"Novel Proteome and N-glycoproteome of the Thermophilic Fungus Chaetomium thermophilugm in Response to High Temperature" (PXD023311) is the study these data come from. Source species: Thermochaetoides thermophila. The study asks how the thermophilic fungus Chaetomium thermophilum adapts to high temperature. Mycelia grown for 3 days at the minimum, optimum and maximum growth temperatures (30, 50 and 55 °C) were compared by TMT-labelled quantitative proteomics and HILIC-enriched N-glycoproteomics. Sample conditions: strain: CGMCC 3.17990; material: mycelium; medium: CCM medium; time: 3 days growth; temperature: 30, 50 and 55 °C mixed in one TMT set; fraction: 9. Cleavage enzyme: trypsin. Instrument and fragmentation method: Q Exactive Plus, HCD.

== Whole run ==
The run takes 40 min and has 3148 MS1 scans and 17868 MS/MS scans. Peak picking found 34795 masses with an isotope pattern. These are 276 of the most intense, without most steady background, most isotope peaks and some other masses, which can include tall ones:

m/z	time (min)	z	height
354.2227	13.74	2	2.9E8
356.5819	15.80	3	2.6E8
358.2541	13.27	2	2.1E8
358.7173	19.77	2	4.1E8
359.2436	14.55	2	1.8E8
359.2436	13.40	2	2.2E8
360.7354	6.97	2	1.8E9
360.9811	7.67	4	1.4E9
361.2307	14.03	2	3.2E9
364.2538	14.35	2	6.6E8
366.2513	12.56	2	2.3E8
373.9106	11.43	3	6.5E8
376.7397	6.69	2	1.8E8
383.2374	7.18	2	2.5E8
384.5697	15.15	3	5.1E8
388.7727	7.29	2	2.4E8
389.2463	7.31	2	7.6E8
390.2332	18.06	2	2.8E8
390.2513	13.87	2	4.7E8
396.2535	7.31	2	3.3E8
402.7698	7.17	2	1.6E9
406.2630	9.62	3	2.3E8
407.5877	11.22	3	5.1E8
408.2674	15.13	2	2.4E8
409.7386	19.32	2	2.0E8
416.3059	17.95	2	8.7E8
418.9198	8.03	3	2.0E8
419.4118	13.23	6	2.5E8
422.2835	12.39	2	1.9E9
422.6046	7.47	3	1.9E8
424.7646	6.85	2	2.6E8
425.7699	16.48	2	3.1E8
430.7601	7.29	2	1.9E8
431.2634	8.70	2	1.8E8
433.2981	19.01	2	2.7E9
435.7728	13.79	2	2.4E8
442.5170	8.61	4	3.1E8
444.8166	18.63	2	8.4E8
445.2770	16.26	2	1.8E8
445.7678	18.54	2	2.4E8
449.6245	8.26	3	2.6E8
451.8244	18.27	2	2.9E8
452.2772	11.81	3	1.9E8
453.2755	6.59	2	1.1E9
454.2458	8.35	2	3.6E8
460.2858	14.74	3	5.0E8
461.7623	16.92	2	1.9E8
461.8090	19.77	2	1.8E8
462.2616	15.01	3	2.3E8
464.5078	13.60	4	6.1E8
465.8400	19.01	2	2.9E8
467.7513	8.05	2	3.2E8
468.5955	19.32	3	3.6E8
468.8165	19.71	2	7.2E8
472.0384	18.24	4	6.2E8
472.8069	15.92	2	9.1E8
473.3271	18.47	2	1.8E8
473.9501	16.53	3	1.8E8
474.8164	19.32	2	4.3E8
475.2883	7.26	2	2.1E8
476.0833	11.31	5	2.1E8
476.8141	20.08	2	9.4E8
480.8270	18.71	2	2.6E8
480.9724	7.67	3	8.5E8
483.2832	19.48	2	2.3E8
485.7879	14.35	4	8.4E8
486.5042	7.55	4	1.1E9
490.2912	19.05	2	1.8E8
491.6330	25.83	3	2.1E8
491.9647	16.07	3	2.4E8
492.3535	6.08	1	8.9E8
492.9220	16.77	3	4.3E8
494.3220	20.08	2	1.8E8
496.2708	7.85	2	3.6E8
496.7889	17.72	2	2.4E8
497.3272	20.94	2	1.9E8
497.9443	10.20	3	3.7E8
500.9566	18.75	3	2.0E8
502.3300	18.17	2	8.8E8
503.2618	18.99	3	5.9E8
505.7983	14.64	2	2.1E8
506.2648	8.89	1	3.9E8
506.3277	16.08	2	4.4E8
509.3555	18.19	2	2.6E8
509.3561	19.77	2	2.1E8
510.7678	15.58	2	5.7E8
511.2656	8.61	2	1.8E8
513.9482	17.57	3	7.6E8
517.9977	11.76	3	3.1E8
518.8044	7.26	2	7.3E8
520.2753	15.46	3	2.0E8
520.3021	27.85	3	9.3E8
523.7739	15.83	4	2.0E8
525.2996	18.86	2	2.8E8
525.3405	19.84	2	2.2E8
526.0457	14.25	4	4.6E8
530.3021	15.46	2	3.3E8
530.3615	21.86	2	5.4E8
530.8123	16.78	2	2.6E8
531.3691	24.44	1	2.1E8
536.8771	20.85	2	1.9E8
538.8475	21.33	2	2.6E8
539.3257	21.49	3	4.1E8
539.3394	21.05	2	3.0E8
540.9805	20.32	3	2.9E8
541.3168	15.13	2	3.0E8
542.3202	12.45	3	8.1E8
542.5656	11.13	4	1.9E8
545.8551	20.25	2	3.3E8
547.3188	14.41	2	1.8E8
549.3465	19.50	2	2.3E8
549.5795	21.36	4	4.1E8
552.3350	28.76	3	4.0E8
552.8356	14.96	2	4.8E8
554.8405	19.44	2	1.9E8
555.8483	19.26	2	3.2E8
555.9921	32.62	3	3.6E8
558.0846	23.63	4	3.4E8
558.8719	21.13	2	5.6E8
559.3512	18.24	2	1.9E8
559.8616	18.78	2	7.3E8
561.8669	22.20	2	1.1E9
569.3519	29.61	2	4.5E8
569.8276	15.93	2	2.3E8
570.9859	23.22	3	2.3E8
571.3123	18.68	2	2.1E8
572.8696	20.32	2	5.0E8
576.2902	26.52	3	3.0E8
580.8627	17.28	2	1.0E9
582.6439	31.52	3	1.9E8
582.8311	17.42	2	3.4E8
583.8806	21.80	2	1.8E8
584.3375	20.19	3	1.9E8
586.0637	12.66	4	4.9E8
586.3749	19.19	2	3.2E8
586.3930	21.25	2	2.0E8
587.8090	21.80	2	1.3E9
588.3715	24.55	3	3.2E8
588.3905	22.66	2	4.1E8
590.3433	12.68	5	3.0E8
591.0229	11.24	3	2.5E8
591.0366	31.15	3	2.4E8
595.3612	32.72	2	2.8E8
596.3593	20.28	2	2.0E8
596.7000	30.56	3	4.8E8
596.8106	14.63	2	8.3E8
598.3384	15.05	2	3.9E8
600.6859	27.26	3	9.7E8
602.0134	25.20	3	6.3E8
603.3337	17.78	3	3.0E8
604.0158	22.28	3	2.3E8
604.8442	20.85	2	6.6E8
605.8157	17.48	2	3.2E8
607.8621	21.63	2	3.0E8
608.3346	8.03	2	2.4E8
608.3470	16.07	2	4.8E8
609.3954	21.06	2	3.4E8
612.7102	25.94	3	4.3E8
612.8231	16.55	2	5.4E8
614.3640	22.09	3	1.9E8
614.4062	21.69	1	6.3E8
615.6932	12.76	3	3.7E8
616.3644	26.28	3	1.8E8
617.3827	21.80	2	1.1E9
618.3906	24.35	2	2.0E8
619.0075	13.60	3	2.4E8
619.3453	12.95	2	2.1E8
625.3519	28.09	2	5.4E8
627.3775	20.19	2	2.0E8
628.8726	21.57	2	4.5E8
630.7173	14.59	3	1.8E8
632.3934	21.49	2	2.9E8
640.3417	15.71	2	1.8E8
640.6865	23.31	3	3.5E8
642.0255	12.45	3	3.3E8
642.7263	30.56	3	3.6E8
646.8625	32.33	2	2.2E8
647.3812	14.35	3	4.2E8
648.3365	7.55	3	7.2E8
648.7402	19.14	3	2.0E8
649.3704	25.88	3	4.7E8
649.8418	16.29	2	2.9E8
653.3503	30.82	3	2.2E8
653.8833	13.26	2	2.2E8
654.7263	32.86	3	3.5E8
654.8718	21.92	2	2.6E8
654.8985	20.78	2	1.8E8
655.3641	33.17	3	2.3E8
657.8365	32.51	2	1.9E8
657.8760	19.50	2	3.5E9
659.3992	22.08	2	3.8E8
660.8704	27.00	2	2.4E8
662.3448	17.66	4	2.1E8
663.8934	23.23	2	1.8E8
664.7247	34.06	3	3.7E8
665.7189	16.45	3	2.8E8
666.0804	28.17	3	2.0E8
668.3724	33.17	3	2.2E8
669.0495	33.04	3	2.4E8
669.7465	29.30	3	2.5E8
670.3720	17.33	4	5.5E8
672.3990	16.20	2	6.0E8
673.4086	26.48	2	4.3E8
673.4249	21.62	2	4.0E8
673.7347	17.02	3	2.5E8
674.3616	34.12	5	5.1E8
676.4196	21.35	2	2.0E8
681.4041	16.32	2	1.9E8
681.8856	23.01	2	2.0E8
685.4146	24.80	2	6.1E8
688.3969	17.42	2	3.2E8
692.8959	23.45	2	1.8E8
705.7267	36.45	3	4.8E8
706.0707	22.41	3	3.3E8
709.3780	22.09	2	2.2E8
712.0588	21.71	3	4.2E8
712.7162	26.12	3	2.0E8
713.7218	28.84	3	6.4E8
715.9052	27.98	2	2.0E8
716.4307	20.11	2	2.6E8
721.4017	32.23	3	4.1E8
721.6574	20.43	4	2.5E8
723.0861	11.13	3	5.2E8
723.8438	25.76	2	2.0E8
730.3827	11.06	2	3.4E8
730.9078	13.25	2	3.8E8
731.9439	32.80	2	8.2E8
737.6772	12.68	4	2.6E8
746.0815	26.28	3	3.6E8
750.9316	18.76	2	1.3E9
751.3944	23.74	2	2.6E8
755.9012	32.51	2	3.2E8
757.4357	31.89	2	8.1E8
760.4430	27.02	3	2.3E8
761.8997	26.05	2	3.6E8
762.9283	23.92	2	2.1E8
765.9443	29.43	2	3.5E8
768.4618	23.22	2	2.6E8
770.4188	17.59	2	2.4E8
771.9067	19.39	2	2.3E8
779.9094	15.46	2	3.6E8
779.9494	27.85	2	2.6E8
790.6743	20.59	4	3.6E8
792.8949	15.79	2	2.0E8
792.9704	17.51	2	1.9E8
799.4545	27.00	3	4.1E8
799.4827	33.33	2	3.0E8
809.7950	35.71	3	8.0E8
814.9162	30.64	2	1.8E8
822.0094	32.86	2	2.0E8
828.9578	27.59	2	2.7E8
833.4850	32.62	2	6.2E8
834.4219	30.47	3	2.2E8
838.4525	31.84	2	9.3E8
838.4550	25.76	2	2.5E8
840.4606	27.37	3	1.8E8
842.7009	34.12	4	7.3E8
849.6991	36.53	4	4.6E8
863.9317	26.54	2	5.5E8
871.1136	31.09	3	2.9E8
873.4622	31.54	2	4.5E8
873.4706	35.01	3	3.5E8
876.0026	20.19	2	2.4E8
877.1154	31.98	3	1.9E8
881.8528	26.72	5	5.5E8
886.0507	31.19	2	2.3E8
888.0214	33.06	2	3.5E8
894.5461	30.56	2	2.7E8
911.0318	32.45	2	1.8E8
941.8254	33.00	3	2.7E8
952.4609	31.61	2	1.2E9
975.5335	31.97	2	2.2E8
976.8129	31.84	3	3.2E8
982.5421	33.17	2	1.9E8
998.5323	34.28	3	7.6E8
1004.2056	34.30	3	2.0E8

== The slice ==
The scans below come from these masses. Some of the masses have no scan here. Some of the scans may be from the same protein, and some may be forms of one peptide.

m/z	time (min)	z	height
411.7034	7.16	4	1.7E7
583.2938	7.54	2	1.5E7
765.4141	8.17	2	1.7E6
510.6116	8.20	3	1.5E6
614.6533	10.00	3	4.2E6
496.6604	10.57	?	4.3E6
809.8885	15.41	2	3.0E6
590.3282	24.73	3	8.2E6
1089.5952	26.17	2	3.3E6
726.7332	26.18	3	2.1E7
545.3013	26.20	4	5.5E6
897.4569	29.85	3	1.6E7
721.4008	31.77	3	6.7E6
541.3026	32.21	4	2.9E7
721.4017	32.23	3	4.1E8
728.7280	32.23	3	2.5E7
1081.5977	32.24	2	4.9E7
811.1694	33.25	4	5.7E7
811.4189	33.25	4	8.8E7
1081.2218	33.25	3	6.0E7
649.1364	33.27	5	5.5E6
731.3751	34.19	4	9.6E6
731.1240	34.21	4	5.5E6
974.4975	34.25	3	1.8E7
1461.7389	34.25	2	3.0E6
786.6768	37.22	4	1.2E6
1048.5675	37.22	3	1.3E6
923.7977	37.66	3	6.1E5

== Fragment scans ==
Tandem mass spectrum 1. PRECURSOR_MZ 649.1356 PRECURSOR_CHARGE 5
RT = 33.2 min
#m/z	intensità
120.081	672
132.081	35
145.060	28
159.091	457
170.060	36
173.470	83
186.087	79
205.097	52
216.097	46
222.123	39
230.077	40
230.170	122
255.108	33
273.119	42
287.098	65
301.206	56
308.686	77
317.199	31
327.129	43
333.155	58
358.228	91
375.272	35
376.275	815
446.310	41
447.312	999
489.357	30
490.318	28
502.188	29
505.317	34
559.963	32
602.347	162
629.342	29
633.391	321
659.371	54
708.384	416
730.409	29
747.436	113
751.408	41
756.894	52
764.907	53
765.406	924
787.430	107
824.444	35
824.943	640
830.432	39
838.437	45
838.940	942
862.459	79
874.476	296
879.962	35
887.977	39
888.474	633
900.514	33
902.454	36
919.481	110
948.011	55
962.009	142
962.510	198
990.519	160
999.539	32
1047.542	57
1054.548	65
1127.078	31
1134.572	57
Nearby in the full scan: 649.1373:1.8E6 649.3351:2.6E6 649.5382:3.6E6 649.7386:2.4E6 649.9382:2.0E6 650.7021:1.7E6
Candidate: (+229.16)-AGPFGQLFRPDNFVFGQSGAGN(+0.98)NWAK(+229.16), probability 95%
Source protein: Tubulin beta chain (CTHT_0041050, G0SA54, Chaetomium thermophilum)
Explained peaks: 120.081 imm(F), 145.060 internal SG, 159.091 imm(W), 186.087 internal GQ, 205.097 internal FG, 216.097 internal QS, 230.077 internal DN, 230.170 tag ion, 255.108 internal GQS-H2O, 273.119 internal GQS, 287.098 internal GN(+0.98)N, 301.206 b1, 308.686 y3-NH3^2, 317.199 y3^2, 327.129 internal PDN, 333.155 internal FGQ, 358.228 b2, 376.275 y1, 447.312 y2, 602.347 b4, 633.391 y3, 659.371 b5, 708.384 b11^2, 730.409 y4-NH3, 747.436 y4, 756.894 b12-NH3^2, 765.406 b12^2, 787.430 b6, 830.432 b13-NH3^2, 838.940 b13^2, 862.459 y5, 879.962 b14-NH3^2, 888.474 b14^2, 900.514 b7, 902.454 y6-NH3, 919.481 y6, 962.009 b15^2, 962.510 b15^2 M+1, 990.519 y7, 1047.542 y8, 1054.548 b17^2, 1134.572 y9

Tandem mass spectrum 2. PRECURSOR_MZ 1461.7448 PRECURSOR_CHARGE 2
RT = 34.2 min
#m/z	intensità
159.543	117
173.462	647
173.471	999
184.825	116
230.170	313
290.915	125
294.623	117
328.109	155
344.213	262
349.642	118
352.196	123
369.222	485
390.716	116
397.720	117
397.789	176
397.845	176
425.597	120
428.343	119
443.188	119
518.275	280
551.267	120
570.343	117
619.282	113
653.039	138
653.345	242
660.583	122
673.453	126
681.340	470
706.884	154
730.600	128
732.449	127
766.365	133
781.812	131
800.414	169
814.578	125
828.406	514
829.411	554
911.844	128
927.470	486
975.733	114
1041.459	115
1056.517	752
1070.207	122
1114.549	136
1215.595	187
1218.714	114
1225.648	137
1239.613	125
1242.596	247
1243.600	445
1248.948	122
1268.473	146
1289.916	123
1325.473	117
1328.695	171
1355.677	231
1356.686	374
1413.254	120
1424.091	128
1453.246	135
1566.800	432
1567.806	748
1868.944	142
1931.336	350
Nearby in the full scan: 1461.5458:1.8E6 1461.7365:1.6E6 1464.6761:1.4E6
Candidate: (+229.16)-NSSYFVEWIPNNVQTALC(+57.02)SIPPR via the M+1 peak, probability 90%
Source protein: Tubulin beta chain (CTHT_0041050, G0SA54, Chaetomium thermophilum)
Explained peaks: 230.170 tag ion, 344.213 b1, 352.196 y3-NH3, 369.222 y3, 518.275 b3, 653.345 a4, 681.340 b4, 800.414 a5, 828.406 b5, 829.411 b5 M+1, 927.470 b6, 1056.517 b7, 1242.596 b8, 1243.600 b8 M+1, 1355.677 b9, 1356.686 b9 M+1

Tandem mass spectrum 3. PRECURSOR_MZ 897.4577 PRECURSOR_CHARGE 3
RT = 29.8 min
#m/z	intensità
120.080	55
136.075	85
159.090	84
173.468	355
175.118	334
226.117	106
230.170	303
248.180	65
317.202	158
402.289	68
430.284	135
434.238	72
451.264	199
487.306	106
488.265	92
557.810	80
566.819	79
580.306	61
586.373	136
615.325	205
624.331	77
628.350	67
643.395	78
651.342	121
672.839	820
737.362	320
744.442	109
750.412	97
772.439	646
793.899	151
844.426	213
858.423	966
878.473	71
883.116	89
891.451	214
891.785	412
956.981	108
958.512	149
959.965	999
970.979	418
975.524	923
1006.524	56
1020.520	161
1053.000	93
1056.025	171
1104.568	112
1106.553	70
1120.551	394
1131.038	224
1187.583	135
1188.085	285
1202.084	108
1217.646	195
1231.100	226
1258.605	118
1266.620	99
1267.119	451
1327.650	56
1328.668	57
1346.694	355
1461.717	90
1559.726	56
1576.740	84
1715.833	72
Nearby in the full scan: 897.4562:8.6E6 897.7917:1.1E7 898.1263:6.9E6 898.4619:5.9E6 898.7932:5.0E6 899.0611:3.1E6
Candidate: (+229.16)-SLGVGEWRDDELEPQVAEYLR, probability 99%
Source protein: FAD dependent oxidoreductase domain-containing protein (CTHT_0051260, G0SDC2, Chaetomium thermophilum)
Explained peaks: 136.075 imm(Y), 159.090 imm(W), 175.118 y1, 226.117 internal PQ, 230.170 tag ion, 317.202 b1, 402.289 a2, 430.284 b2, 434.238 y3-NH3, 451.264 y3, 487.306 b3, 488.265 y8^2, 557.810 b8^2, 580.306 y4, 586.373 b4, 615.325 b9^2, 643.395 b5, 651.342 y5, 672.839 b10^2, 737.362 b11^2, 744.442 a6, 750.412 y6, 772.439 b6, 793.899 b12^2, 858.423 b13^2, 878.473 y7, 891.451 p-H2O^3, 891.785 p-NH3^3, 958.512 b7, 959.965 y15^2, 970.979 b15^2, 975.524 y8, 1020.520 b16^2, 1053.000 y17^2, 1056.025 b17^2, 1104.568 y9, 1120.551 b18^2, 1131.038 y19^2, 1187.583 y20^2, 1188.085 y20^2 M+1, 1202.084 b19^2, 1217.646 y10, 1327.650 b10-NH3, 1328.668 y11-H2O, 1346.694 y11, 1461.717 y12, 1559.726 y13-NH3, 1576.740 y13, 1715.833 b13

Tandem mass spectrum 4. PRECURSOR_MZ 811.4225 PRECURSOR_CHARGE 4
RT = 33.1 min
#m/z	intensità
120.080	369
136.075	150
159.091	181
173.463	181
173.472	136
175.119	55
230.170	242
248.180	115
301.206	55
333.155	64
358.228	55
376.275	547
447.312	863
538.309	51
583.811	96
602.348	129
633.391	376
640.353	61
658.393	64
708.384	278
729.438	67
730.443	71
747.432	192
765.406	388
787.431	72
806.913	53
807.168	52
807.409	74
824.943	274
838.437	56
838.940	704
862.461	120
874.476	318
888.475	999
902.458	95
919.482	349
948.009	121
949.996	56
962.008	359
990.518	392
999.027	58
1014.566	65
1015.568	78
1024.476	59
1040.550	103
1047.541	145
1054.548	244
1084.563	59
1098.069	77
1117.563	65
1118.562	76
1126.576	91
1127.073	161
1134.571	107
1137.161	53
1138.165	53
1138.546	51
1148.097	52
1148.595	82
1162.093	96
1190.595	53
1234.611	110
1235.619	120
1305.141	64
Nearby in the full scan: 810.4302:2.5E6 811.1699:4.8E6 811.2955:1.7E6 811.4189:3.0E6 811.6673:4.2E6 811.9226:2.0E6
Candidate: (+229.16)-AGPFGQLFRPDNFVFGQSGAGN(+0.98)NWAK(+229.16) via the M+1 peak, probability 75%; (+229.16)-AGPFGQLFRPDNFVFGQSGAGNN(+0.98)WAK(+229.16) via the M+1 peak, probability 15%
Source protein: Tubulin beta chain (CTHT_0041050, G0SA54, Chaetomium thermophilum)
Explained peaks under the best match: 120.080 imm(F), 159.091 imm(W), 230.170 tag ion, 301.206 b1, 333.155 internal FGQ, 358.228 b2, 376.275 y1, 447.312 y2, 602.348 b4, 633.391 y3, 708.384 b11^2, 747.432 y4, 765.406 b12^2, 787.431 b6, 806.913 p-NH3^4, 807.168 p-NH3^4 M+1, 838.940 b13^2, 862.461 y5, 888.475 b14^2, 902.458 y6-NH3, 919.482 y6, 962.008 b15^2, 990.518 y7, 1047.541 y8, 1054.548 b17^2, 1098.069 b18^2, 1126.576 b19^2, 1127.073 b19^2 M+1, 1134.571 y9, 1162.093 b20^2, 1190.595 b21^2, 1305.141 b23^2

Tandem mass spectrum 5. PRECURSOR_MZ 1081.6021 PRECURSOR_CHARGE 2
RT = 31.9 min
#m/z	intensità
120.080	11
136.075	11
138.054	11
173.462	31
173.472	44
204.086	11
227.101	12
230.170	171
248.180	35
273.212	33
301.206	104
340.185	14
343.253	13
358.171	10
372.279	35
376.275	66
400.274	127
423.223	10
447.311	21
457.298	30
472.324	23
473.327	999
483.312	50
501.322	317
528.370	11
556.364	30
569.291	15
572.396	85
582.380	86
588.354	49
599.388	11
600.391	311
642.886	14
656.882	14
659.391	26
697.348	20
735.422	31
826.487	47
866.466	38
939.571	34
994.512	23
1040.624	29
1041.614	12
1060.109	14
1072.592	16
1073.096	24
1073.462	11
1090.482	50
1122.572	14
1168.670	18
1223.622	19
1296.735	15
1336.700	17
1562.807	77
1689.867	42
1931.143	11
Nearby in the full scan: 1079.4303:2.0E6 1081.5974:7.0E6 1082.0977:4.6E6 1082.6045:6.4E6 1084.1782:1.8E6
Candidate: (+229.16)-AVTVPELTQQMFDPK(+229.16), probability 99%
Source protein: Tubulin beta chain (CTHT_0041050, G0SA54, Chaetomium thermophilum)
Explained peaks: 120.080 imm(F), 227.101 internal PE, 230.170 tag ion, 273.212 a1, 301.206 b1, 340.185 internal PEL, 358.171 internal TQQ, 372.279 a2, 376.275 y1, 400.274 b2, 473.327 y2, 483.312 b3-H2O, 501.322 b3, 569.291 internal PELTQ, 572.396 a4, 582.380 b4-H2O, 588.354 y3, 600.391 b4, 697.348 internal PELTQQ, 735.422 y4, 826.487 b6, 866.466 y5, 939.571 b7, 994.512 y6, 1040.624 b8, 1072.592 p-H2O^2, 1073.096 p-H2O^2 M+1, 1122.572 y7, 1168.670 b9, 1223.622 y8, 1296.735 b10, 1336.700 y9, 1562.807 y11, 1689.867 b13

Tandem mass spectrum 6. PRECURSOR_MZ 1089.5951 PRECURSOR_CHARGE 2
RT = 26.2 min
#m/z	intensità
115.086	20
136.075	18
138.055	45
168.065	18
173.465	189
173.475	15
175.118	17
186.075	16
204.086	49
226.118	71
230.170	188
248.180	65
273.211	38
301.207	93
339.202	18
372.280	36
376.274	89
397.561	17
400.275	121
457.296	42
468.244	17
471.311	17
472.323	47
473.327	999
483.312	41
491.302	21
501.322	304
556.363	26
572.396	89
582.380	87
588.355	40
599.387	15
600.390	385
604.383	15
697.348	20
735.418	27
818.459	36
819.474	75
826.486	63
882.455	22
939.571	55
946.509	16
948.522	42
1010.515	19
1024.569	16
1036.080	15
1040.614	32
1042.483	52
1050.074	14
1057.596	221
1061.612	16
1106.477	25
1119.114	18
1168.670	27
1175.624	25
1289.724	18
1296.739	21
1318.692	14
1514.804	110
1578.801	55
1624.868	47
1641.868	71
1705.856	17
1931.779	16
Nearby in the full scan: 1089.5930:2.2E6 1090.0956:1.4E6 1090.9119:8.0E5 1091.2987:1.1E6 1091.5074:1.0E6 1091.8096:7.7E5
Relative to scan 5, the neutral mass is about 15.99 Da heavier. Recurring here: scan 5's b7, b8, b9, b10, y1, y2, y3 and y4. Moved by the same mass: scan 5's b13 to 1705.856, y5 to 882.455, y6 to 1010.515, y11 to 1578.801.
Candidate: (+229.16)-AVTVPELTQQM(+15.99)FDPK(+229.16), probability 99%
Source protein: Tubulin beta chain (CTHT_0041050, G0SA54, Chaetomium thermophilum)
Explained peaks: 230.170 tag ion, 273.211 a1, 301.207 b1, 372.280 a2, 376.274 y1, 400.275 b2, 473.327 y2, 483.312 b3-H2O, 501.322 b3, 572.396 a4, 582.380 b4-H2O, 588.355 y3, 600.390 b4, 697.348 internal PELTQQ, 735.418 y4, 818.459 y5-CH4SO, 826.486 b6, 882.455 y5, 939.571 b7, 1010.515 y6, 1040.614 b8, 1057.596 p-CH4SO^2, 1168.670 b9, 1175.624 y8-CH4SO, 1296.739 b10, 1514.804 y11-CH4SO, 1578.801 y11, 1641.868 b13-CH4SO, 1705.856 b13

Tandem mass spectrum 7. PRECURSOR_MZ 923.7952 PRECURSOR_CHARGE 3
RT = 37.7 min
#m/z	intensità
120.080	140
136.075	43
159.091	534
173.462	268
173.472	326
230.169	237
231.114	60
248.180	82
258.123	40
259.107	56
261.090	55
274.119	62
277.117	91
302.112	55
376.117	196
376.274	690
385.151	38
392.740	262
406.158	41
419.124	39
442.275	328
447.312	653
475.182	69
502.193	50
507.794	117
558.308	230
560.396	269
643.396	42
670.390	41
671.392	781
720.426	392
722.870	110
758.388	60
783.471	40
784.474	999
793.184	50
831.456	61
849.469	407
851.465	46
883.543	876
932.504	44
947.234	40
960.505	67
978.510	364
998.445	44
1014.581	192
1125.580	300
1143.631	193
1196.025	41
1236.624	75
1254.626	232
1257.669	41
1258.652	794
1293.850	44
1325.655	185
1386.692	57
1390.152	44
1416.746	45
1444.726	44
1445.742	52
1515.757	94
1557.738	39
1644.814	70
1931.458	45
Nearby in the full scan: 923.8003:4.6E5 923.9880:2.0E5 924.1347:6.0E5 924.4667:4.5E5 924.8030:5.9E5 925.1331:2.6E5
Candidate: (+229.16)-EAGAIIVMEDWAEFEEC(+57.02)LAK(+229.16), probability 99%
Source protein: RING-type E3 ubiquitin transferase (CTHT_0065750, G0SGB7, Chaetomium thermophilum)
Explained peaks: 120.080 imm(F), 159.091 imm(W), 230.169 tag ion, 231.114 internal VM, 258.123 internal WA, 259.107 internal EF-H2O, 261.090 internal ME, 274.119 internal C(+57.02)L, 277.117 internal EF, 302.112 internal DW, 376.117 internal MED, 376.274 y1, 406.158 internal EFE, 419.124 internal EEC(+57.02), 447.312 y2, 475.182 internal VMED, 502.193 internal EDWA, 558.308 b4, 560.396 y3, 643.396 a5, 671.392 b5, 720.426 y4, 784.474 b6, 831.456 y5-H2O, 849.469 y5, 883.543 b7, 960.505 y6-H2O, 978.510 y6, 1014.581 b8, 1125.580 y7, 1143.631 b9, 1254.626 y8, 1258.652 b10, 1325.655 y9, 1416.746 a11, 1444.726 b11, 1515.757 b12, 1644.814 b13

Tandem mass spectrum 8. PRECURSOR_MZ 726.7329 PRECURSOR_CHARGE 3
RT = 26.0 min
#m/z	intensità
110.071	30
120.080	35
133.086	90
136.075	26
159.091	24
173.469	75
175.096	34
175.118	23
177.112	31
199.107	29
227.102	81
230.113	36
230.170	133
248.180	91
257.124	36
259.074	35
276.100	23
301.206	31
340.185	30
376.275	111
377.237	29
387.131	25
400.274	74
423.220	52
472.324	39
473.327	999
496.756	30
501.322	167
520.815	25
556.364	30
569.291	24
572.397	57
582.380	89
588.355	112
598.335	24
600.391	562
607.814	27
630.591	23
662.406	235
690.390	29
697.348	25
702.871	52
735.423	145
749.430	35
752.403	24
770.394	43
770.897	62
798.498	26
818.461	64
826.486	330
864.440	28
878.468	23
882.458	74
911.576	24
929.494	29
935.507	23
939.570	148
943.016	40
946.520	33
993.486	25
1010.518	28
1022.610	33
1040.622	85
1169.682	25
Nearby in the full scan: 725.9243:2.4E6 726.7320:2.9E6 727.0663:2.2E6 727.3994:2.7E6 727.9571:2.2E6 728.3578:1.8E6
The same neutral mass as scan 6, at another charge and at about the same time. The peaks in common include that scan's b7, b8, y1, y2, y3, y4, y5 and y6.
Candidate: (+229.16)-AVTVPELTQQM(+15.99)FDPK(+229.16), probability 99%
Source protein: Tubulin beta chain (CTHT_0041050, G0SA54, Chaetomium thermophilum)
Explained peaks: 120.080 imm(F), 199.107 internal PE-CO, 227.102 internal PE, 230.113 internal TQ, 230.170 tag ion, 257.124 internal QQ, 276.100 internal QM(+15.99), 301.206 b1, 340.185 internal PEL, 376.275 y1, 400.274 b2, 473.327 y2, 496.756 y6-H2O^2, 501.322 b3, 569.291 internal PELTQ, 572.397 a4, 582.380 b4-H2O, 588.355 y3, 600.391 b4, 697.348 internal PELTQQ, 735.423 y4, 818.461 y5-CH4SO, 826.486 b6, 864.440 y5-H2O, 882.458 y5, 911.576 a7, 939.570 b7, 946.520 y6-CH4SO, 993.486 y6-NH3, 1010.518 y6, 1022.610 b8-H2O, 1040.622 b8

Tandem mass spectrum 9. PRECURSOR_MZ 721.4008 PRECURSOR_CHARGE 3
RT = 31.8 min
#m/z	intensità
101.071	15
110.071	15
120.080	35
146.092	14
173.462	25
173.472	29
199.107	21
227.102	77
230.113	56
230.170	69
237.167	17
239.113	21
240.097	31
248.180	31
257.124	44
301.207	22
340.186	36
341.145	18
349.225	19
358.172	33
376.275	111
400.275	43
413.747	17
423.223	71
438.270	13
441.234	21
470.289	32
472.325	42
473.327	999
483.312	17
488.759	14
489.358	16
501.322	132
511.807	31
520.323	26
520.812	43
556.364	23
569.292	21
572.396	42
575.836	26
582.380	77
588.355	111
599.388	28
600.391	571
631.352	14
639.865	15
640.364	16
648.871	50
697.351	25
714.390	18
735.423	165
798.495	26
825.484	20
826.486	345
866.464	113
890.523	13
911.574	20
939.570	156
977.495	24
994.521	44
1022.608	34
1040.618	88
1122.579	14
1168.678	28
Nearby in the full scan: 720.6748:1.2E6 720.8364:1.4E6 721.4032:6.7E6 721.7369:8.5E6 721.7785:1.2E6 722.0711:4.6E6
Same neutral mass as scan 5, at another charge and at about the same time. Shared peaks include scan 5's b9, y1, y2, y3, y4, y5, y6 and y7.
Candidate: (+229.16)-AVTVPELTQQMFDPK(+229.16), probability 99%
Source protein: Tubulin beta chain (CTHT_0041050, G0SA54, Chaetomium thermophilum)
Explained peaks: 101.071 imm(Q), 120.080 imm(F), 199.107 internal PE-CO, 227.102 internal PE, 230.113 internal TQ, 230.170 tag ion, 237.167 y2^2, 257.124 internal QQ, 301.207 b1, 340.186 internal PEL, 358.172 internal TQQ, 376.275 y1, 400.275 b2, 441.234 internal PELT, 473.327 y2, 483.312 b3-H2O, 488.759 y6-H2O^2, 501.322 b3, 569.292 internal PELTQ, 572.396 a4, 582.380 b4-H2O, 588.355 y3, 600.391 b4, 697.351 internal PELTQQ, 735.423 y4, 798.495 a6, 826.486 b6, 866.464 y5, 911.574 a7, 939.570 b7, 977.495 y6-NH3, 994.521 y6, 1022.608 b8-H2O, 1040.618 b8, 1122.579 y7, 1168.678 b9

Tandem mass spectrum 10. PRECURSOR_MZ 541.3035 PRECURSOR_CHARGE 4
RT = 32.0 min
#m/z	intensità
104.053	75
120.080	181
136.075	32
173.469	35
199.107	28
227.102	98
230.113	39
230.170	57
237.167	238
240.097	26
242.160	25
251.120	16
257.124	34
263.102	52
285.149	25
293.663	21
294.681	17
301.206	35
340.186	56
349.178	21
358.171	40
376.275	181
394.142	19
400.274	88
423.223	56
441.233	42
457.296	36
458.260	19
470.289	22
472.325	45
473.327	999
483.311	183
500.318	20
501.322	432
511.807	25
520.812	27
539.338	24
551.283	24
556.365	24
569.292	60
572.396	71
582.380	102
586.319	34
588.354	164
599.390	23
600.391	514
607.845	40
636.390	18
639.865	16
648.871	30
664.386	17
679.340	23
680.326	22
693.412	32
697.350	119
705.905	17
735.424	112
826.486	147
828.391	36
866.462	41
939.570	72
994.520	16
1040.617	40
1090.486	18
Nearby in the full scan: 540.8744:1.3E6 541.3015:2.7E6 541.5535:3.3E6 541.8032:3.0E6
The same neutral mass as scan 9, in a different charge state and at about the same time. Recurring here: that scan's b8, y1, y2, y2^2, y3, y4, y5 and y6.
Candidate: (+229.16)-AVTVPELTQQMFDPK(+229.16), probability 99%
Source protein: Tubulin beta chain (CTHT_0041050, G0SA54, Chaetomium thermophilum)
Explained peaks: 104.053 imm(M), 120.080 imm(F), 199.107 internal PE-CO, 227.102 internal PE, 230.113 internal TQ, 230.170 tag ion, 237.167 y2^2, 257.124 internal QQ, 263.102 internal FD, 294.681 y3^2, 301.206 b1, 340.186 internal PEL, 358.171 internal TQQ, 376.275 y1, 394.142 internal MFD, 400.274 b2, 441.233 internal PELT, 473.327 y2, 483.311 b3-H2O, 501.322 b3, 569.292 internal PELTQ, 572.396 a4, 582.380 b4-H2O, 588.354 y3, 600.391 b4, 697.350 internal PELTQQ, 735.424 y4, 826.486 b6, 866.462 y5, 939.570 b7, 994.520 y6, 1040.617 b8

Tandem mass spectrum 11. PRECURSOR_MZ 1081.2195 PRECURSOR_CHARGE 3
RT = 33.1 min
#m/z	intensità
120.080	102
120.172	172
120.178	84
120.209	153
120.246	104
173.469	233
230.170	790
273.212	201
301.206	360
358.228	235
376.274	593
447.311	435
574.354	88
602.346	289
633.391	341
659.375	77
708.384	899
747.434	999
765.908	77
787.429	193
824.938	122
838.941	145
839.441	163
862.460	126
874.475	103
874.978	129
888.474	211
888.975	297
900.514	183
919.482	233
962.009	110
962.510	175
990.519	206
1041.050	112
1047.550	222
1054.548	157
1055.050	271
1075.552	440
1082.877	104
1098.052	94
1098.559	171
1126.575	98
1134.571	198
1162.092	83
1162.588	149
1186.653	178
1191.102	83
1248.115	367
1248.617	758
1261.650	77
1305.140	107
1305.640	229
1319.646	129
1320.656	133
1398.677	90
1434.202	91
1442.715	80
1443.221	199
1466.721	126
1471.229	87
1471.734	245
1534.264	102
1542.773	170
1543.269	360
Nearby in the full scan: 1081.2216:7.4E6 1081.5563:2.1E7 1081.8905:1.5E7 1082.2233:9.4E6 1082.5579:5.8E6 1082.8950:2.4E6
Same neutral mass as scan 1, at another charge and at about the same time. Recurring here: that scan's y1, y2, y3, y4, y5, y6, y7 and y9.
Candidate: (+229.16)-AGPFGQLFRPDNFVFGQSGAGN(+0.98)NWAK(+229.16), probability 99%
Source protein: Tubulin beta chain (CTHT_0041050, G0SA54, Chaetomium thermophilum)
Explained peaks: 120.080 imm(F), 230.170 tag ion, 273.212 a1, 301.206 b1, 358.228 b2, 376.274 y1, 447.311 y2, 574.354 a4, 602.346 b4, 633.391 y3, 659.375 b5, 708.384 b11^2, 747.434 y4, 787.429 b6, 838.941 b13^2, 839.441 b13^2 M+1, 862.460 y5, 888.474 b14^2, 888.975 b14^2 M+1, 900.514 b7, 919.482 y6, 962.009 b15^2, 962.510 b15^2 M+1, 990.519 y7, 1054.548 b17^2, 1055.050 b17^2 M+1, 1075.552 p-NH3^3, 1126.575 b19^2, 1134.571 y9, 1162.092 b20^2, 1162.588 b20^2 M+1, 1186.653 b9-NH3, 1248.115 b22^2, 1248.617 b22^2 M+1, 1305.140 b23^2, 1305.640 b23^2 M+1, 1319.646 y11, 1320.656 y22^2, 1434.202 y24-NH3^2, 1442.715 y24^2, 1443.221 y24^2 M+1, 1466.721 y12, 1471.229 y25^2, 1471.734 y25^2 M+1

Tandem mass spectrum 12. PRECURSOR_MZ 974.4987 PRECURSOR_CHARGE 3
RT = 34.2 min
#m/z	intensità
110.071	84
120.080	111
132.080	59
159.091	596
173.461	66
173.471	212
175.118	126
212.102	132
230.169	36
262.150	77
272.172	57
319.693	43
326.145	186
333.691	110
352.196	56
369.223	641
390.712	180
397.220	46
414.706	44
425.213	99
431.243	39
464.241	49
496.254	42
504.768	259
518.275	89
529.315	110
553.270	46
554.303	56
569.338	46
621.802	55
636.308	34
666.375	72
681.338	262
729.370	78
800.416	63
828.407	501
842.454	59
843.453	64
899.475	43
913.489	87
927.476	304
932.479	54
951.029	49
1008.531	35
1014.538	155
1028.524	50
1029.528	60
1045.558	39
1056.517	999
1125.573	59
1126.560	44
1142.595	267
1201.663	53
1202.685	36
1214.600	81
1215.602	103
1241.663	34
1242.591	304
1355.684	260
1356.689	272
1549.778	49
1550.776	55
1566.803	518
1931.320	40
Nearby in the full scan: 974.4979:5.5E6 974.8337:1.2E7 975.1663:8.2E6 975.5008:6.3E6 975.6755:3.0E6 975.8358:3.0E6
Candidate: (+229.16)-NSSYFVEWIPNNVQTALC(+57.02)SIPPR, probability 99%
Source protein: Tubulin beta chain (CTHT_0041050, G0SA54, Chaetomium thermophilum)
Explained peaks: 120.080 imm(F), 159.091 imm(W), 175.118 y1, 212.102 internal PN, 230.169 tag ion, 272.172 y2, 326.145 internal PNN, 352.196 y3-NH3, 369.223 y3, 397.220 internal WIP, 425.213 internal PNNV, 431.243 b2, 518.275 b3, 553.270 internal PNNVQ, 569.338 y5, 681.338 b4, 729.370 y6, 800.416 a5, 828.407 b5, 842.454 y7, 843.453 y7 M+1, 899.475 a6, 913.489 y8, 927.476 b6, 1014.538 y9, 1028.524 a7, 1029.528 a7 M+1, 1056.517 b7, 1125.573 y10-NH3, 1142.595 y10, 1214.600 a8, 1215.602 a8 M+1, 1241.663 y11, 1242.591 b8, 1355.684 b9, 1356.689 b9 M+1

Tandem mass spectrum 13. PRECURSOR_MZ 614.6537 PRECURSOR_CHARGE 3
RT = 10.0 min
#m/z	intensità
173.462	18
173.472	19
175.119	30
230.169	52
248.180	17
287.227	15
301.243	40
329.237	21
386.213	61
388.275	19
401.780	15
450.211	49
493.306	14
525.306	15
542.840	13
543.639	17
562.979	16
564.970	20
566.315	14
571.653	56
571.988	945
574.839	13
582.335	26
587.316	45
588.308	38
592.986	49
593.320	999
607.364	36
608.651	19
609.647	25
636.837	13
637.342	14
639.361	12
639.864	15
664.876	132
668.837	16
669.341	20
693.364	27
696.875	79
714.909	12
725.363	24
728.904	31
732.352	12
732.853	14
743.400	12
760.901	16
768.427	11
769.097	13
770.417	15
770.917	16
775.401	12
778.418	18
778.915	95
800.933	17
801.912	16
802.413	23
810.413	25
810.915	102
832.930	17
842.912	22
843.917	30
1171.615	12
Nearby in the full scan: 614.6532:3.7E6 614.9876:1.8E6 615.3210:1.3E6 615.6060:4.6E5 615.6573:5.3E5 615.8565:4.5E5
Candidate: (+229.16)-VSM(+15.99)K(+229.16)EVEDQM(+15.99)R, probability 90%
Source protein: Tubulin beta chain (CTHT_0041050, G0SA54, Chaetomium thermophilum)
Explained peaks: 175.119 y1, 230.169 tag ion, 301.243 a1, 329.237 b1, 386.213 y3-CH4SO, 388.275 a2, 450.211 y3, 525.306 b5^2, 574.839 b6^2, 593.320 p-CH4SO^3, 608.651 p-H2O^3, 639.361 b7^2, 639.864 b7^2 M+1, 696.875 b8^2, 760.901 b9^2

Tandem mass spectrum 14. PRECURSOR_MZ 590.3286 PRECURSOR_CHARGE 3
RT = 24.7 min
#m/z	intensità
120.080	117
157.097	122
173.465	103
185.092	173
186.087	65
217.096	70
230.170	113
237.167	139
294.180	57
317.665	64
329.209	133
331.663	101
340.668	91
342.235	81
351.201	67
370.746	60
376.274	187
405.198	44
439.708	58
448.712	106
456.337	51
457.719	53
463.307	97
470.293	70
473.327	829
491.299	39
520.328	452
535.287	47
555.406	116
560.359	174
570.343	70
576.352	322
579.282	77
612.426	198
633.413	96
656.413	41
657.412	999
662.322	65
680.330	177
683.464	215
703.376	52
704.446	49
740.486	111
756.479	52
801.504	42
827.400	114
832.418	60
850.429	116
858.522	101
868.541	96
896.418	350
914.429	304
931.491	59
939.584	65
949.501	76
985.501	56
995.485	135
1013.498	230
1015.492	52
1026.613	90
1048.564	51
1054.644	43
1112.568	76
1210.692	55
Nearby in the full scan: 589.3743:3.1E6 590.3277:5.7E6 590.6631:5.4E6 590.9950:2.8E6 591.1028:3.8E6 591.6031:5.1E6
Candidate: (+229.16)-MM(+15.99)ATFSVVPSPK(+229.16), probability 50%; (+229.16)-M(+15.99)MATFSVVPSPK(+229.16), probability 45%
These differ only in where the modification sits.
Source protein: Tubulin beta chain (CTHT_0041050, G0SA54, Chaetomium thermophilum)
Explained peaks under the best match: 120.080 imm(F), 157.097 internal PS-CO, 185.092 internal PS, 230.170 tag ion, 237.167 y2^2, 329.209 y4^2, 376.274 y1, 473.327 y2, 560.359 y3, 579.282 b3, 657.412 y4, 662.322 b4-H2O, 680.330 b4, 756.479 y5, 827.400 b5, 850.429 b6-CH4SO, 896.418 b6-H2O, 914.429 b6, 949.501 b7-CH4SO, 985.501 a7, 995.485 b7-H2O, 1013.498 b7, 1048.564 b8-CH4SO, 1112.568 b8

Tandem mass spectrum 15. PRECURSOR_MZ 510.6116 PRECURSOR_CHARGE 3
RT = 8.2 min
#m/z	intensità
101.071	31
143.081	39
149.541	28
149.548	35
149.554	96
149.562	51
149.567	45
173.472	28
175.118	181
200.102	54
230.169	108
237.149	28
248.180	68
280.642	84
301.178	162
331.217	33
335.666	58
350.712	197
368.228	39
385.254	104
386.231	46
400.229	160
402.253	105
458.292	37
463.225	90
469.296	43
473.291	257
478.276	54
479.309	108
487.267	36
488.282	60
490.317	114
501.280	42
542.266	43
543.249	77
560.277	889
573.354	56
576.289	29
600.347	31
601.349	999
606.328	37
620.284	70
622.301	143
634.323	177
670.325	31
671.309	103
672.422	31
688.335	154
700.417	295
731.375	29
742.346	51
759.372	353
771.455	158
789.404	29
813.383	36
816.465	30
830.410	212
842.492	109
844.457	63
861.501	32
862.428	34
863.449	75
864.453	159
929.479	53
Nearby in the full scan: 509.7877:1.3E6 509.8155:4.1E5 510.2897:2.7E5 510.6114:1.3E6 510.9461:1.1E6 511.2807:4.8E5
Candidate: (+229.16)-TAAQVAAQPSNSR, probability 99%
Source protein: Putative exocyst complex component sec3 protein (CTHT_0043330, G0S8T7, Chaetomium thermophilum)
Explained peaks: 101.071 imm(Q), 143.081 internal AA, 175.118 y1, 200.102 internal AQ, 230.169 tag ion, 280.642 y5^2, 331.217 b1, 335.666 y6-H2O^2, 402.253 b2, 463.225 y4, 473.291 b3, 542.266 y5-H2O, 543.249 y5-NH3, 560.277 y5, 573.354 a4, 601.349 b4, 670.325 y6-H2O, 671.309 y6-NH3, 672.422 a5, 688.335 y6, 700.417 b5, 742.346 y7-NH3, 759.372 y7, 771.455 b6, 813.383 y8-NH3, 830.410 y8, 842.492 b7, 929.479 y9

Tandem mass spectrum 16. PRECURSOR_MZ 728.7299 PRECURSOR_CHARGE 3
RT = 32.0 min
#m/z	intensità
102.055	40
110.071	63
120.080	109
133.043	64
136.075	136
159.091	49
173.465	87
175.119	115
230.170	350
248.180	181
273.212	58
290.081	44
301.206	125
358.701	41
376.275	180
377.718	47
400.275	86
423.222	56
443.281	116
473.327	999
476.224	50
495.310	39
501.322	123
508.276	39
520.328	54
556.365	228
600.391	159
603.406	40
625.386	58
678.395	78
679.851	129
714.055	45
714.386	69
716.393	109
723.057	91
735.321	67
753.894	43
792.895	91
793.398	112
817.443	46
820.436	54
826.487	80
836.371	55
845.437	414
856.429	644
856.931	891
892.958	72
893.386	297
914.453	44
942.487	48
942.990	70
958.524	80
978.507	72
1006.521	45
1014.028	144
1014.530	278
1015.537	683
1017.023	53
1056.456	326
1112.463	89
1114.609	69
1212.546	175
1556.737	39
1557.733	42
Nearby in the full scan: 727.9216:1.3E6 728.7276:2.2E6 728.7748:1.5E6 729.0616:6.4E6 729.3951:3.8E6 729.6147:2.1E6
Candidate: no confident match

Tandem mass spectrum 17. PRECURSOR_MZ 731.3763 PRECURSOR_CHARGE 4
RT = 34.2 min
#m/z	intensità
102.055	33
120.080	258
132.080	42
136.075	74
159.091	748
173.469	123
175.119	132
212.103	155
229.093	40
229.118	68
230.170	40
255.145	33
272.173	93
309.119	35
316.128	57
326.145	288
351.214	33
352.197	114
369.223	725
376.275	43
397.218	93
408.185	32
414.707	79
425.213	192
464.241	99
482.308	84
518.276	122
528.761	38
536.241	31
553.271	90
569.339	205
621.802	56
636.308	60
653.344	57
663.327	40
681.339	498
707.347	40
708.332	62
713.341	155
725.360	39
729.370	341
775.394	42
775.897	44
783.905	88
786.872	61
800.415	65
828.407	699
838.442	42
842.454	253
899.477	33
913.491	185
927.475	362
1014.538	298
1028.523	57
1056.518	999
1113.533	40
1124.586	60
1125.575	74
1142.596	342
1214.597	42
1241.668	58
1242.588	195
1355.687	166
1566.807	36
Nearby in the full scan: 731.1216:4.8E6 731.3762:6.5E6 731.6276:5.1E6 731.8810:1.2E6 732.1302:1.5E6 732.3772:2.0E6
Candidate: (+229.16)-NSSYFVEWIPNNVQTALC(+57.02)SIPPR via the M+1 peak, probability 99%
Source protein: Tubulin beta chain (CTHT_0041050, G0SA54, Chaetomium thermophilum)
Explained peaks: 102.055 imm(E), 120.080 imm(F), 136.075 imm(Y), 159.091 imm(W), 175.119 y1, 212.103 internal PN, 229.093 internal NN, 229.118 internal VE, 230.170 tag ion, 255.145 y2-NH3, 272.173 y2, 316.128 internal EW, 326.145 internal PNN, 351.214 y3-H2O, 352.197 y3-NH3, 369.223 y3, 425.213 internal PNNV, 482.308 y4, 518.276 b3, 553.271 internal PNNVQ, 569.339 y5, 653.344 a4, 663.327 b4-H2O, 681.339 b4, 729.370 y6, 775.394 y14-NH3^2, 775.897 y14-NH3^2 M+1, 783.905 y14^2, 800.415 a5, 828.407 b5, 842.454 y7, 899.477 a6, 913.491 y8, 927.475 b6, 1014.538 y9, 1028.523 a7, 1056.518 b7, 1124.586 y10-H2O, 1125.575 y10-NH3, 1142.596 y10, 1214.597 a8, 1241.668 y11, 1242.588 b8, 1355.687 b9

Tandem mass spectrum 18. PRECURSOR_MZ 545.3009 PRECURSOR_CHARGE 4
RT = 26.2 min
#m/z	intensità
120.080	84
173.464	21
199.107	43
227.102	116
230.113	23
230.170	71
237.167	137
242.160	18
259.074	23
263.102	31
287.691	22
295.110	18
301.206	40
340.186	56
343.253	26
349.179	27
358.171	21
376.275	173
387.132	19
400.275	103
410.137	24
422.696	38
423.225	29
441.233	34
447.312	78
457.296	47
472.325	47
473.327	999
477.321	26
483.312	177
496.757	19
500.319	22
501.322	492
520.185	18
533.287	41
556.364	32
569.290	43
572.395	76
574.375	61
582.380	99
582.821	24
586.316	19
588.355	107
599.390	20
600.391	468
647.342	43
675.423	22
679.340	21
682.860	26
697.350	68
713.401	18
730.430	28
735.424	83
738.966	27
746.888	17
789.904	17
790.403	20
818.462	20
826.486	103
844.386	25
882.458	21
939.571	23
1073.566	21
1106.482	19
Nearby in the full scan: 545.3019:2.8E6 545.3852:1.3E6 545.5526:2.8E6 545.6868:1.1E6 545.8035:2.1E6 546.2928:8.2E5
The same neutral mass as scan 6, at another charge and at about the same time. Shared peaks include that scan's b4, b6, b7, y1, y2, y3, y4 and y5.
Candidate: (+229.16)-AVTVPELTQQM(+15.99)FDPK(+229.16), probability 99%
Source protein: Tubulin beta chain (CTHT_0041050, G0SA54, Chaetomium thermophilum)
Explained peaks: 120.080 imm(F), 199.107 internal PE-CO, 227.102 internal PE, 230.113 internal TQ, 230.170 tag ion, 237.167 y2^2, 263.102 internal FD, 295.110 internal M(+15.99)F, 301.206 b1, 340.186 internal PEL, 358.171 internal TQQ, 376.275 y1, 400.275 b2, 410.137 internal M(+15.99)FD, 441.233 internal PELT, 473.327 y2, 483.312 b3-H2O, 496.757 y6-H2O^2, 501.322 b3, 569.290 internal PELTQ, 572.395 a4, 582.380 b4-H2O, 588.355 y3, 600.391 b4, 697.350 internal PELTQQ, 735.424 y4, 789.904 y11^2, 790.403 y11^2 M+1, 818.462 y5-CH4SO, 826.486 b6, 882.458 y5, 939.571 b7

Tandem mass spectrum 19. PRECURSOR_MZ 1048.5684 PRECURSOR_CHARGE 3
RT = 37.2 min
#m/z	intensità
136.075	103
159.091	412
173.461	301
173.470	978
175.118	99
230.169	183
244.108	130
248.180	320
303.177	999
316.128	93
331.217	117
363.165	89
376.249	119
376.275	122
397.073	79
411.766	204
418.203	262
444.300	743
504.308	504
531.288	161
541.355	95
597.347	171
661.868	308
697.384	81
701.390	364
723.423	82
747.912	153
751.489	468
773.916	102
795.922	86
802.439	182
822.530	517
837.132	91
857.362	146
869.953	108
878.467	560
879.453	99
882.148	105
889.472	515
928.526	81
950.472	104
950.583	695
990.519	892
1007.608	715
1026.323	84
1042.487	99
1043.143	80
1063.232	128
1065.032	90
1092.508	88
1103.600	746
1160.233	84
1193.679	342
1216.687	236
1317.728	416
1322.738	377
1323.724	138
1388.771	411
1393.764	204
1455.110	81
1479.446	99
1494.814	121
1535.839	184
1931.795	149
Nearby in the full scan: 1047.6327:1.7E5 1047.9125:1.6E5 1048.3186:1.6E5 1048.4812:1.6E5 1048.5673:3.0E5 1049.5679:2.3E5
Candidate: (+229.16)-TLPPLAQGWEATNFATLITSTGLLDQR, probability 99%
Source protein: FAD dependent oxidoreductase domain-containing protein (CTHT_0051260, G0SDC2, Chaetomium thermophilum)
Explained peaks: 159.091 imm(W), 175.118 y1, 230.169 tag ion, 244.108 internal GW, 303.177 y2, 316.128 internal WE, 331.217 b1, 363.165 internal TNF, 418.203 y3, 444.300 b2, 531.288 y4, 541.355 b3, 701.390 y6, 751.489 b5, 802.439 y7, 822.530 b6, 889.472 y8, 950.583 b7, 990.519 y9, 1007.608 b8, 1103.600 y10, 1193.679 b9, 1216.687 y11, 1317.728 y12, 1322.738 b10, 1388.771 y13, 1393.764 b11, 1494.814 b12, 1535.839 y14

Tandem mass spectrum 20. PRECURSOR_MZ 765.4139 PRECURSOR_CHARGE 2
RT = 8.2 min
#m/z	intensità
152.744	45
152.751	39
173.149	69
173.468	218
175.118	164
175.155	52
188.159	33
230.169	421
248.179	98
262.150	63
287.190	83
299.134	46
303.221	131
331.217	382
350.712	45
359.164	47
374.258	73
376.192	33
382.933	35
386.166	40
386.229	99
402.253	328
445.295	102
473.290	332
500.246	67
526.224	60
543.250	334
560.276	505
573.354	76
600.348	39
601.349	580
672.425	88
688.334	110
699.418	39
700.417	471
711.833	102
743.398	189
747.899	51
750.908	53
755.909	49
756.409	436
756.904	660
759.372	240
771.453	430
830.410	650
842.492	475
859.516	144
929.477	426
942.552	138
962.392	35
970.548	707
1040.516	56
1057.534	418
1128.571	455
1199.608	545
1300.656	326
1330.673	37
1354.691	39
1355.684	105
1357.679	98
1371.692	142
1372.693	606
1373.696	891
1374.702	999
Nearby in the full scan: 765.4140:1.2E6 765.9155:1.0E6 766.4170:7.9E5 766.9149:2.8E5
The same neutral mass as scan 15, in a different charge state and at about the same time. Shared peaks include that scan's b6, b7, y1, y5, y6, y7, y8 and y9.
Candidate: (+229.16)-TAAQVAAQPSNSR, probability 99%
Source protein: Putative exocyst complex component sec3 protein (CTHT_0043330, G0S8T7, Chaetomium thermophilum)
Explained peaks: 175.118 y1, 230.169 tag ion, 262.150 y2, 299.134 internal PSN, 303.221 a1, 331.217 b1, 359.164 y3-NH3, 374.258 a2, 376.192 y3, 386.166 internal PSNS, 402.253 b2, 445.295 a3, 473.290 b3, 543.250 y5-NH3, 560.276 y5, 573.354 a4, 601.349 b4, 672.425 a5, 688.334 y6, 700.417 b5, 756.409 p-H2O^2, 756.904 p-NH3^2, 759.372 y7, 771.453 b6, 830.410 y8, 842.492 b7, 929.477 y9, 942.552 a8, 970.548 b8, 1040.516 y10-NH3, 1057.534 y10, 1128.571 y11, 1199.608 y12

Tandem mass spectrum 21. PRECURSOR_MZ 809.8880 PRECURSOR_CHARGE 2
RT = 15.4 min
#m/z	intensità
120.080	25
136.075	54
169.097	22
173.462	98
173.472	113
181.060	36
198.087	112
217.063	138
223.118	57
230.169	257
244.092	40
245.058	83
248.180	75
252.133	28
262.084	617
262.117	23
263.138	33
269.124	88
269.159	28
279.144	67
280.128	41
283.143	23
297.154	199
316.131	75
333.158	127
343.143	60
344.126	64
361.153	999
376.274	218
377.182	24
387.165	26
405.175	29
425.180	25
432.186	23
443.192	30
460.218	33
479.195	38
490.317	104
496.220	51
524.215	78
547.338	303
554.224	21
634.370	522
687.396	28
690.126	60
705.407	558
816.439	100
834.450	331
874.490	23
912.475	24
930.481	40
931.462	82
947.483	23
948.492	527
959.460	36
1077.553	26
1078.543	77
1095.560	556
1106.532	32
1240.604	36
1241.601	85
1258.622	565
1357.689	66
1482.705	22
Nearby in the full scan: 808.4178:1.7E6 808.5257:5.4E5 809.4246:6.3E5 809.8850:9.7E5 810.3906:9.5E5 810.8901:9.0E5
Candidate: M(+15.99)NVYFNEASGNK(+229.16), probability 99%
Source protein: Tubulin beta chain (CTHT_0041050, G0SA54, Chaetomium thermophilum)
Explained peaks: 120.080 imm(F), 136.075 imm(Y), 198.087 b2-CH4SO, 230.169 tag ion, 244.092 internal NE, 245.058 b2-NH3, 262.084 b2, 262.117 internal FN, 263.138 internal VY, 297.154 b3-CH4SO, 333.158 a3, 343.143 b3-H2O, 344.126 b3-NH3, 361.153 b3, 376.274 y1, 377.182 internal NVY, 425.180 internal YFN, 460.218 b4-CH4SO, 490.317 y2, 496.220 a4, 524.215 b4, 547.338 y3, 554.224 internal YFNE, 634.370 y4, 687.396 y5-H2O, 705.407 y5, 816.439 y6-H2O, 834.450 y6, 930.481 y7-H2O, 931.462 y7-NH3, 948.492 y7, 1077.553 y8-H2O, 1078.543 y8-NH3, 1095.560 y8, 1240.604 y9-H2O, 1241.601 y9-NH3, 1258.622 y9, 1357.689 y10

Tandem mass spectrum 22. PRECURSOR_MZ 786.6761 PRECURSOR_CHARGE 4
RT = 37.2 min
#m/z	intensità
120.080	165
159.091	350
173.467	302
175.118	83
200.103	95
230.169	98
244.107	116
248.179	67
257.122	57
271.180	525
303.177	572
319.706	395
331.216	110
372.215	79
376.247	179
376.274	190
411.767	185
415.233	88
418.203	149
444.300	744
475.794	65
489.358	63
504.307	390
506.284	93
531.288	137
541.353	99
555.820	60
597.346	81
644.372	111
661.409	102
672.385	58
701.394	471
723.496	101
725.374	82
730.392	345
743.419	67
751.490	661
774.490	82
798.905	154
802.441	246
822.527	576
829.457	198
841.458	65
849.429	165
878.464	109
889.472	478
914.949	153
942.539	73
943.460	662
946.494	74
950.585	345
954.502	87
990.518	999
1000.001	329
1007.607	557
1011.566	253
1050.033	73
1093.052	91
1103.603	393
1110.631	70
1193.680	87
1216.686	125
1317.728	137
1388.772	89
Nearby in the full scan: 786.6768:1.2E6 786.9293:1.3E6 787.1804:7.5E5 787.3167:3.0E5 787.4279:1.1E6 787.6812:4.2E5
Same neutral mass as scan 19, at another charge and at about the same time. Recurring here: that scan's y6, y7, y8, y9, y10, y11, y12 and y13.
Candidate: (+229.16)-TLPPLAQGWEATNFATLITSTGLLDQR, probability 99%
Source protein: FAD dependent oxidoreductase domain-containing protein (CTHT_0051260, G0SDC2, Chaetomium thermophilum)
Explained peaks: 120.080 imm(F), 159.091 imm(W), 175.118 y1, 200.103 internal AQ, 230.169 tag ion, 244.107 internal GW, 257.122 internal AQG, 303.177 y2, 331.216 b1, 418.203 y3, 444.300 b2, 531.288 y4, 541.353 b3, 644.372 y5, 701.394 y6, 723.496 a5, 751.490 b5, 802.441 y7, 822.527 b6, 889.472 y8, 950.585 b7, 990.518 y9, 1007.607 b8, 1103.603 y10, 1193.680 b9, 1216.686 y11, 1317.728 y12, 1388.772 y13

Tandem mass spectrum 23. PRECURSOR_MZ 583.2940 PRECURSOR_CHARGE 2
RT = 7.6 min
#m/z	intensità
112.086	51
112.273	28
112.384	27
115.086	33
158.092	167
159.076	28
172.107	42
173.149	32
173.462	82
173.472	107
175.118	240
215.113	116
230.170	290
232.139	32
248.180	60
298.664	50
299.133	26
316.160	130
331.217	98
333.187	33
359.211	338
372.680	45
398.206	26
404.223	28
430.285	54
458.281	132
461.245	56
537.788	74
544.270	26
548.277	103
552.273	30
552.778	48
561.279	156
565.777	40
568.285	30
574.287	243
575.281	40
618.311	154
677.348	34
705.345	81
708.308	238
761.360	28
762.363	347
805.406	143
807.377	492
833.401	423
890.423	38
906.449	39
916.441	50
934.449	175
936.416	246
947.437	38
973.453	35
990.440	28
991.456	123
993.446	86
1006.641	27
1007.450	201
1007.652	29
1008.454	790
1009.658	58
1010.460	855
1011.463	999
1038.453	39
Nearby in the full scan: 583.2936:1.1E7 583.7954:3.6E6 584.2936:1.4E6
Candidate: (+229.16)-EVC(+57.02)SGATGR, probability 99%
Source protein: FAD dependent oxidoreductase domain-containing protein (CTHT_0051260, G0SDC2, Chaetomium thermophilum)
Explained peaks: 112.086 imm(R-NH3), 158.092 y1-NH3, 159.076 internal TG, 175.118 y1, 215.113 y2-NH3, 230.170 tag ion, 232.139 y2, 316.160 y3-NH3, 331.217 a1, 333.187 y3, 359.211 b1, 404.223 y4, 430.285 a2, 458.281 b2, 461.245 y5, 548.277 y6, 574.287 p-H2O^2, 618.311 b3, 677.348 a4, 705.345 b4, 708.308 y7, 762.363 b5, 805.406 a6, 807.377 y8, 833.401 b6, 906.449 a7, 916.441 b7-H2O, 934.449 b7, 973.453 b8-H2O

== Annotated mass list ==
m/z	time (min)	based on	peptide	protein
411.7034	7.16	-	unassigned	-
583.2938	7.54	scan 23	(+229.16)-EVC(+57.02)SGATGR	FAD dependent oxidoreductase domain-containing protein (G0SDC2)
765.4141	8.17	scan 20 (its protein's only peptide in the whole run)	(+229.16)-TAAQVAAQPSNSR	Putative exocyst complex component sec3 protein (G0S8T7) (rests on one peptide)
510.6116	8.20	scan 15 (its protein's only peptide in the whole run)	(+229.16)-TAAQVAAQPSNSR	Putative exocyst complex component sec3 protein (G0S8T7) (rests on one peptide)
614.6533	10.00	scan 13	(+229.16)-VSM(+15.99)K(+229.16)EVEDQM(+15.99)R	Tubulin beta chain (G0SA54)
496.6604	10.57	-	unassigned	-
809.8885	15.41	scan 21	M(+15.99)NVYFNEASGNK(+229.16)	Tubulin beta chain (G0SA54)
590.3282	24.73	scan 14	(+229.16)-MM(+15.99)ATFSVVPSPK(+229.16) (site uncertain)	Tubulin beta chain (G0SA54)
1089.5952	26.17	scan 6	(+229.16)-AVTVPELTQQM(+15.99)FDPK(+229.16)	Tubulin beta chain (G0SA54)
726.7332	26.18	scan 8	(+229.16)-AVTVPELTQQM(+15.99)FDPK(+229.16)	Tubulin beta chain (G0SA54)
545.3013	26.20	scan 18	(+229.16)-AVTVPELTQQM(+15.99)FDPK(+229.16)	Tubulin beta chain (G0SA54)
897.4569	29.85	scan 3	(+229.16)-SLGVGEWRDDELEPQVAEYLR	FAD dependent oxidoreductase domain-containing protein (G0SDC2)
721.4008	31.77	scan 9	(+229.16)-AVTVPELTQQMFDPK(+229.16)	Tubulin beta chain (G0SA54)
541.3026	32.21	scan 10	(+229.16)-AVTVPELTQQMFDPK(+229.16)	Tubulin beta chain (G0SA54)
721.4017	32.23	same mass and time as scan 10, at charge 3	(+229.16)-AVTVPELTQQMFDPK(+229.16)	Tubulin beta chain (G0SA54)
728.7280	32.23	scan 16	unassigned	-
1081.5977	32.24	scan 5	(+229.16)-AVTVPELTQQMFDPK(+229.16)	Tubulin beta chain (G0SA54)
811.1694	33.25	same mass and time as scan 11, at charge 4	(+229.16)-AGPFGQLFRPDNFVFGQSGAGN(+0.98)NWAK(+229.16)	Tubulin beta chain (G0SA54)
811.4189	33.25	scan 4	(+229.16)-AGPFGQLFRPDNFVFGQSGAGN(+0.98)NWAK(+229.16) via the M+1 peak (uncertain)	Tubulin beta chain (G0SA54)
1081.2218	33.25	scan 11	(+229.16)-AGPFGQLFRPDNFVFGQSGAGN(+0.98)NWAK(+229.16)	Tubulin beta chain (G0SA54)
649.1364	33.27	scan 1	(+229.16)-AGPFGQLFRPDNFVFGQSGAGN(+0.98)NWAK(+229.16)	Tubulin beta chain (G0SA54)
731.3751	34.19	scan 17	(+229.16)-NSSYFVEWIPNNVQTALC(+57.02)SIPPR via the M+1 peak	Tubulin beta chain (G0SA54)
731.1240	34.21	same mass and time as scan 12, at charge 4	(+229.16)-NSSYFVEWIPNNVQTALC(+57.02)SIPPR	Tubulin beta chain (G0SA54)
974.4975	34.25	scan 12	(+229.16)-NSSYFVEWIPNNVQTALC(+57.02)SIPPR	Tubulin beta chain (G0SA54)
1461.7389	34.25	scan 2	(+229.16)-NSSYFVEWIPNNVQTALC(+57.02)SIPPR via the M+1 peak	Tubulin beta chain (G0SA54)
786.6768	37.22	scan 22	(+229.16)-TLPPLAQGWEATNFATLITSTGLLDQR	FAD dependent oxidoreductase domain-containing protein (G0SDC2)
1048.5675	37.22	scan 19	(+229.16)-TLPPLAQGWEATNFATLITSTGLLDQR	FAD dependent oxidoreductase domain-containing protein (G0SDC2)
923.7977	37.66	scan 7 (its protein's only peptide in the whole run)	(+229.16)-EAGAIIVMEDWAEFEEC(+57.02)LAK(+229.16)	RING-type E3 ubiquitin transferase (G0SGB7) (rests on one peptide)

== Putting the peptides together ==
- Scans 1, 2, 4, 5, 6, 8, 9, 10, 11, 12, 13, 14, 17, 18 and 21: 6 peptides of Tubulin beta chain (CTHT_0041050, G0SA54, Chaetomium thermophilum). These scans cover residues 47-58, 78-103, 163-174, 283-297, 321-331 and 337-359 of its 447 residues.
- Scans 3, 19, 22 and 23: 3 peptides of FAD dependent oxidoreductase domain-containing protein (CTHT_0051260, G0SDC2, Chaetomium thermophilum). These scans cover residues 99-107, 365-385 and 502-528 of its 531 residues.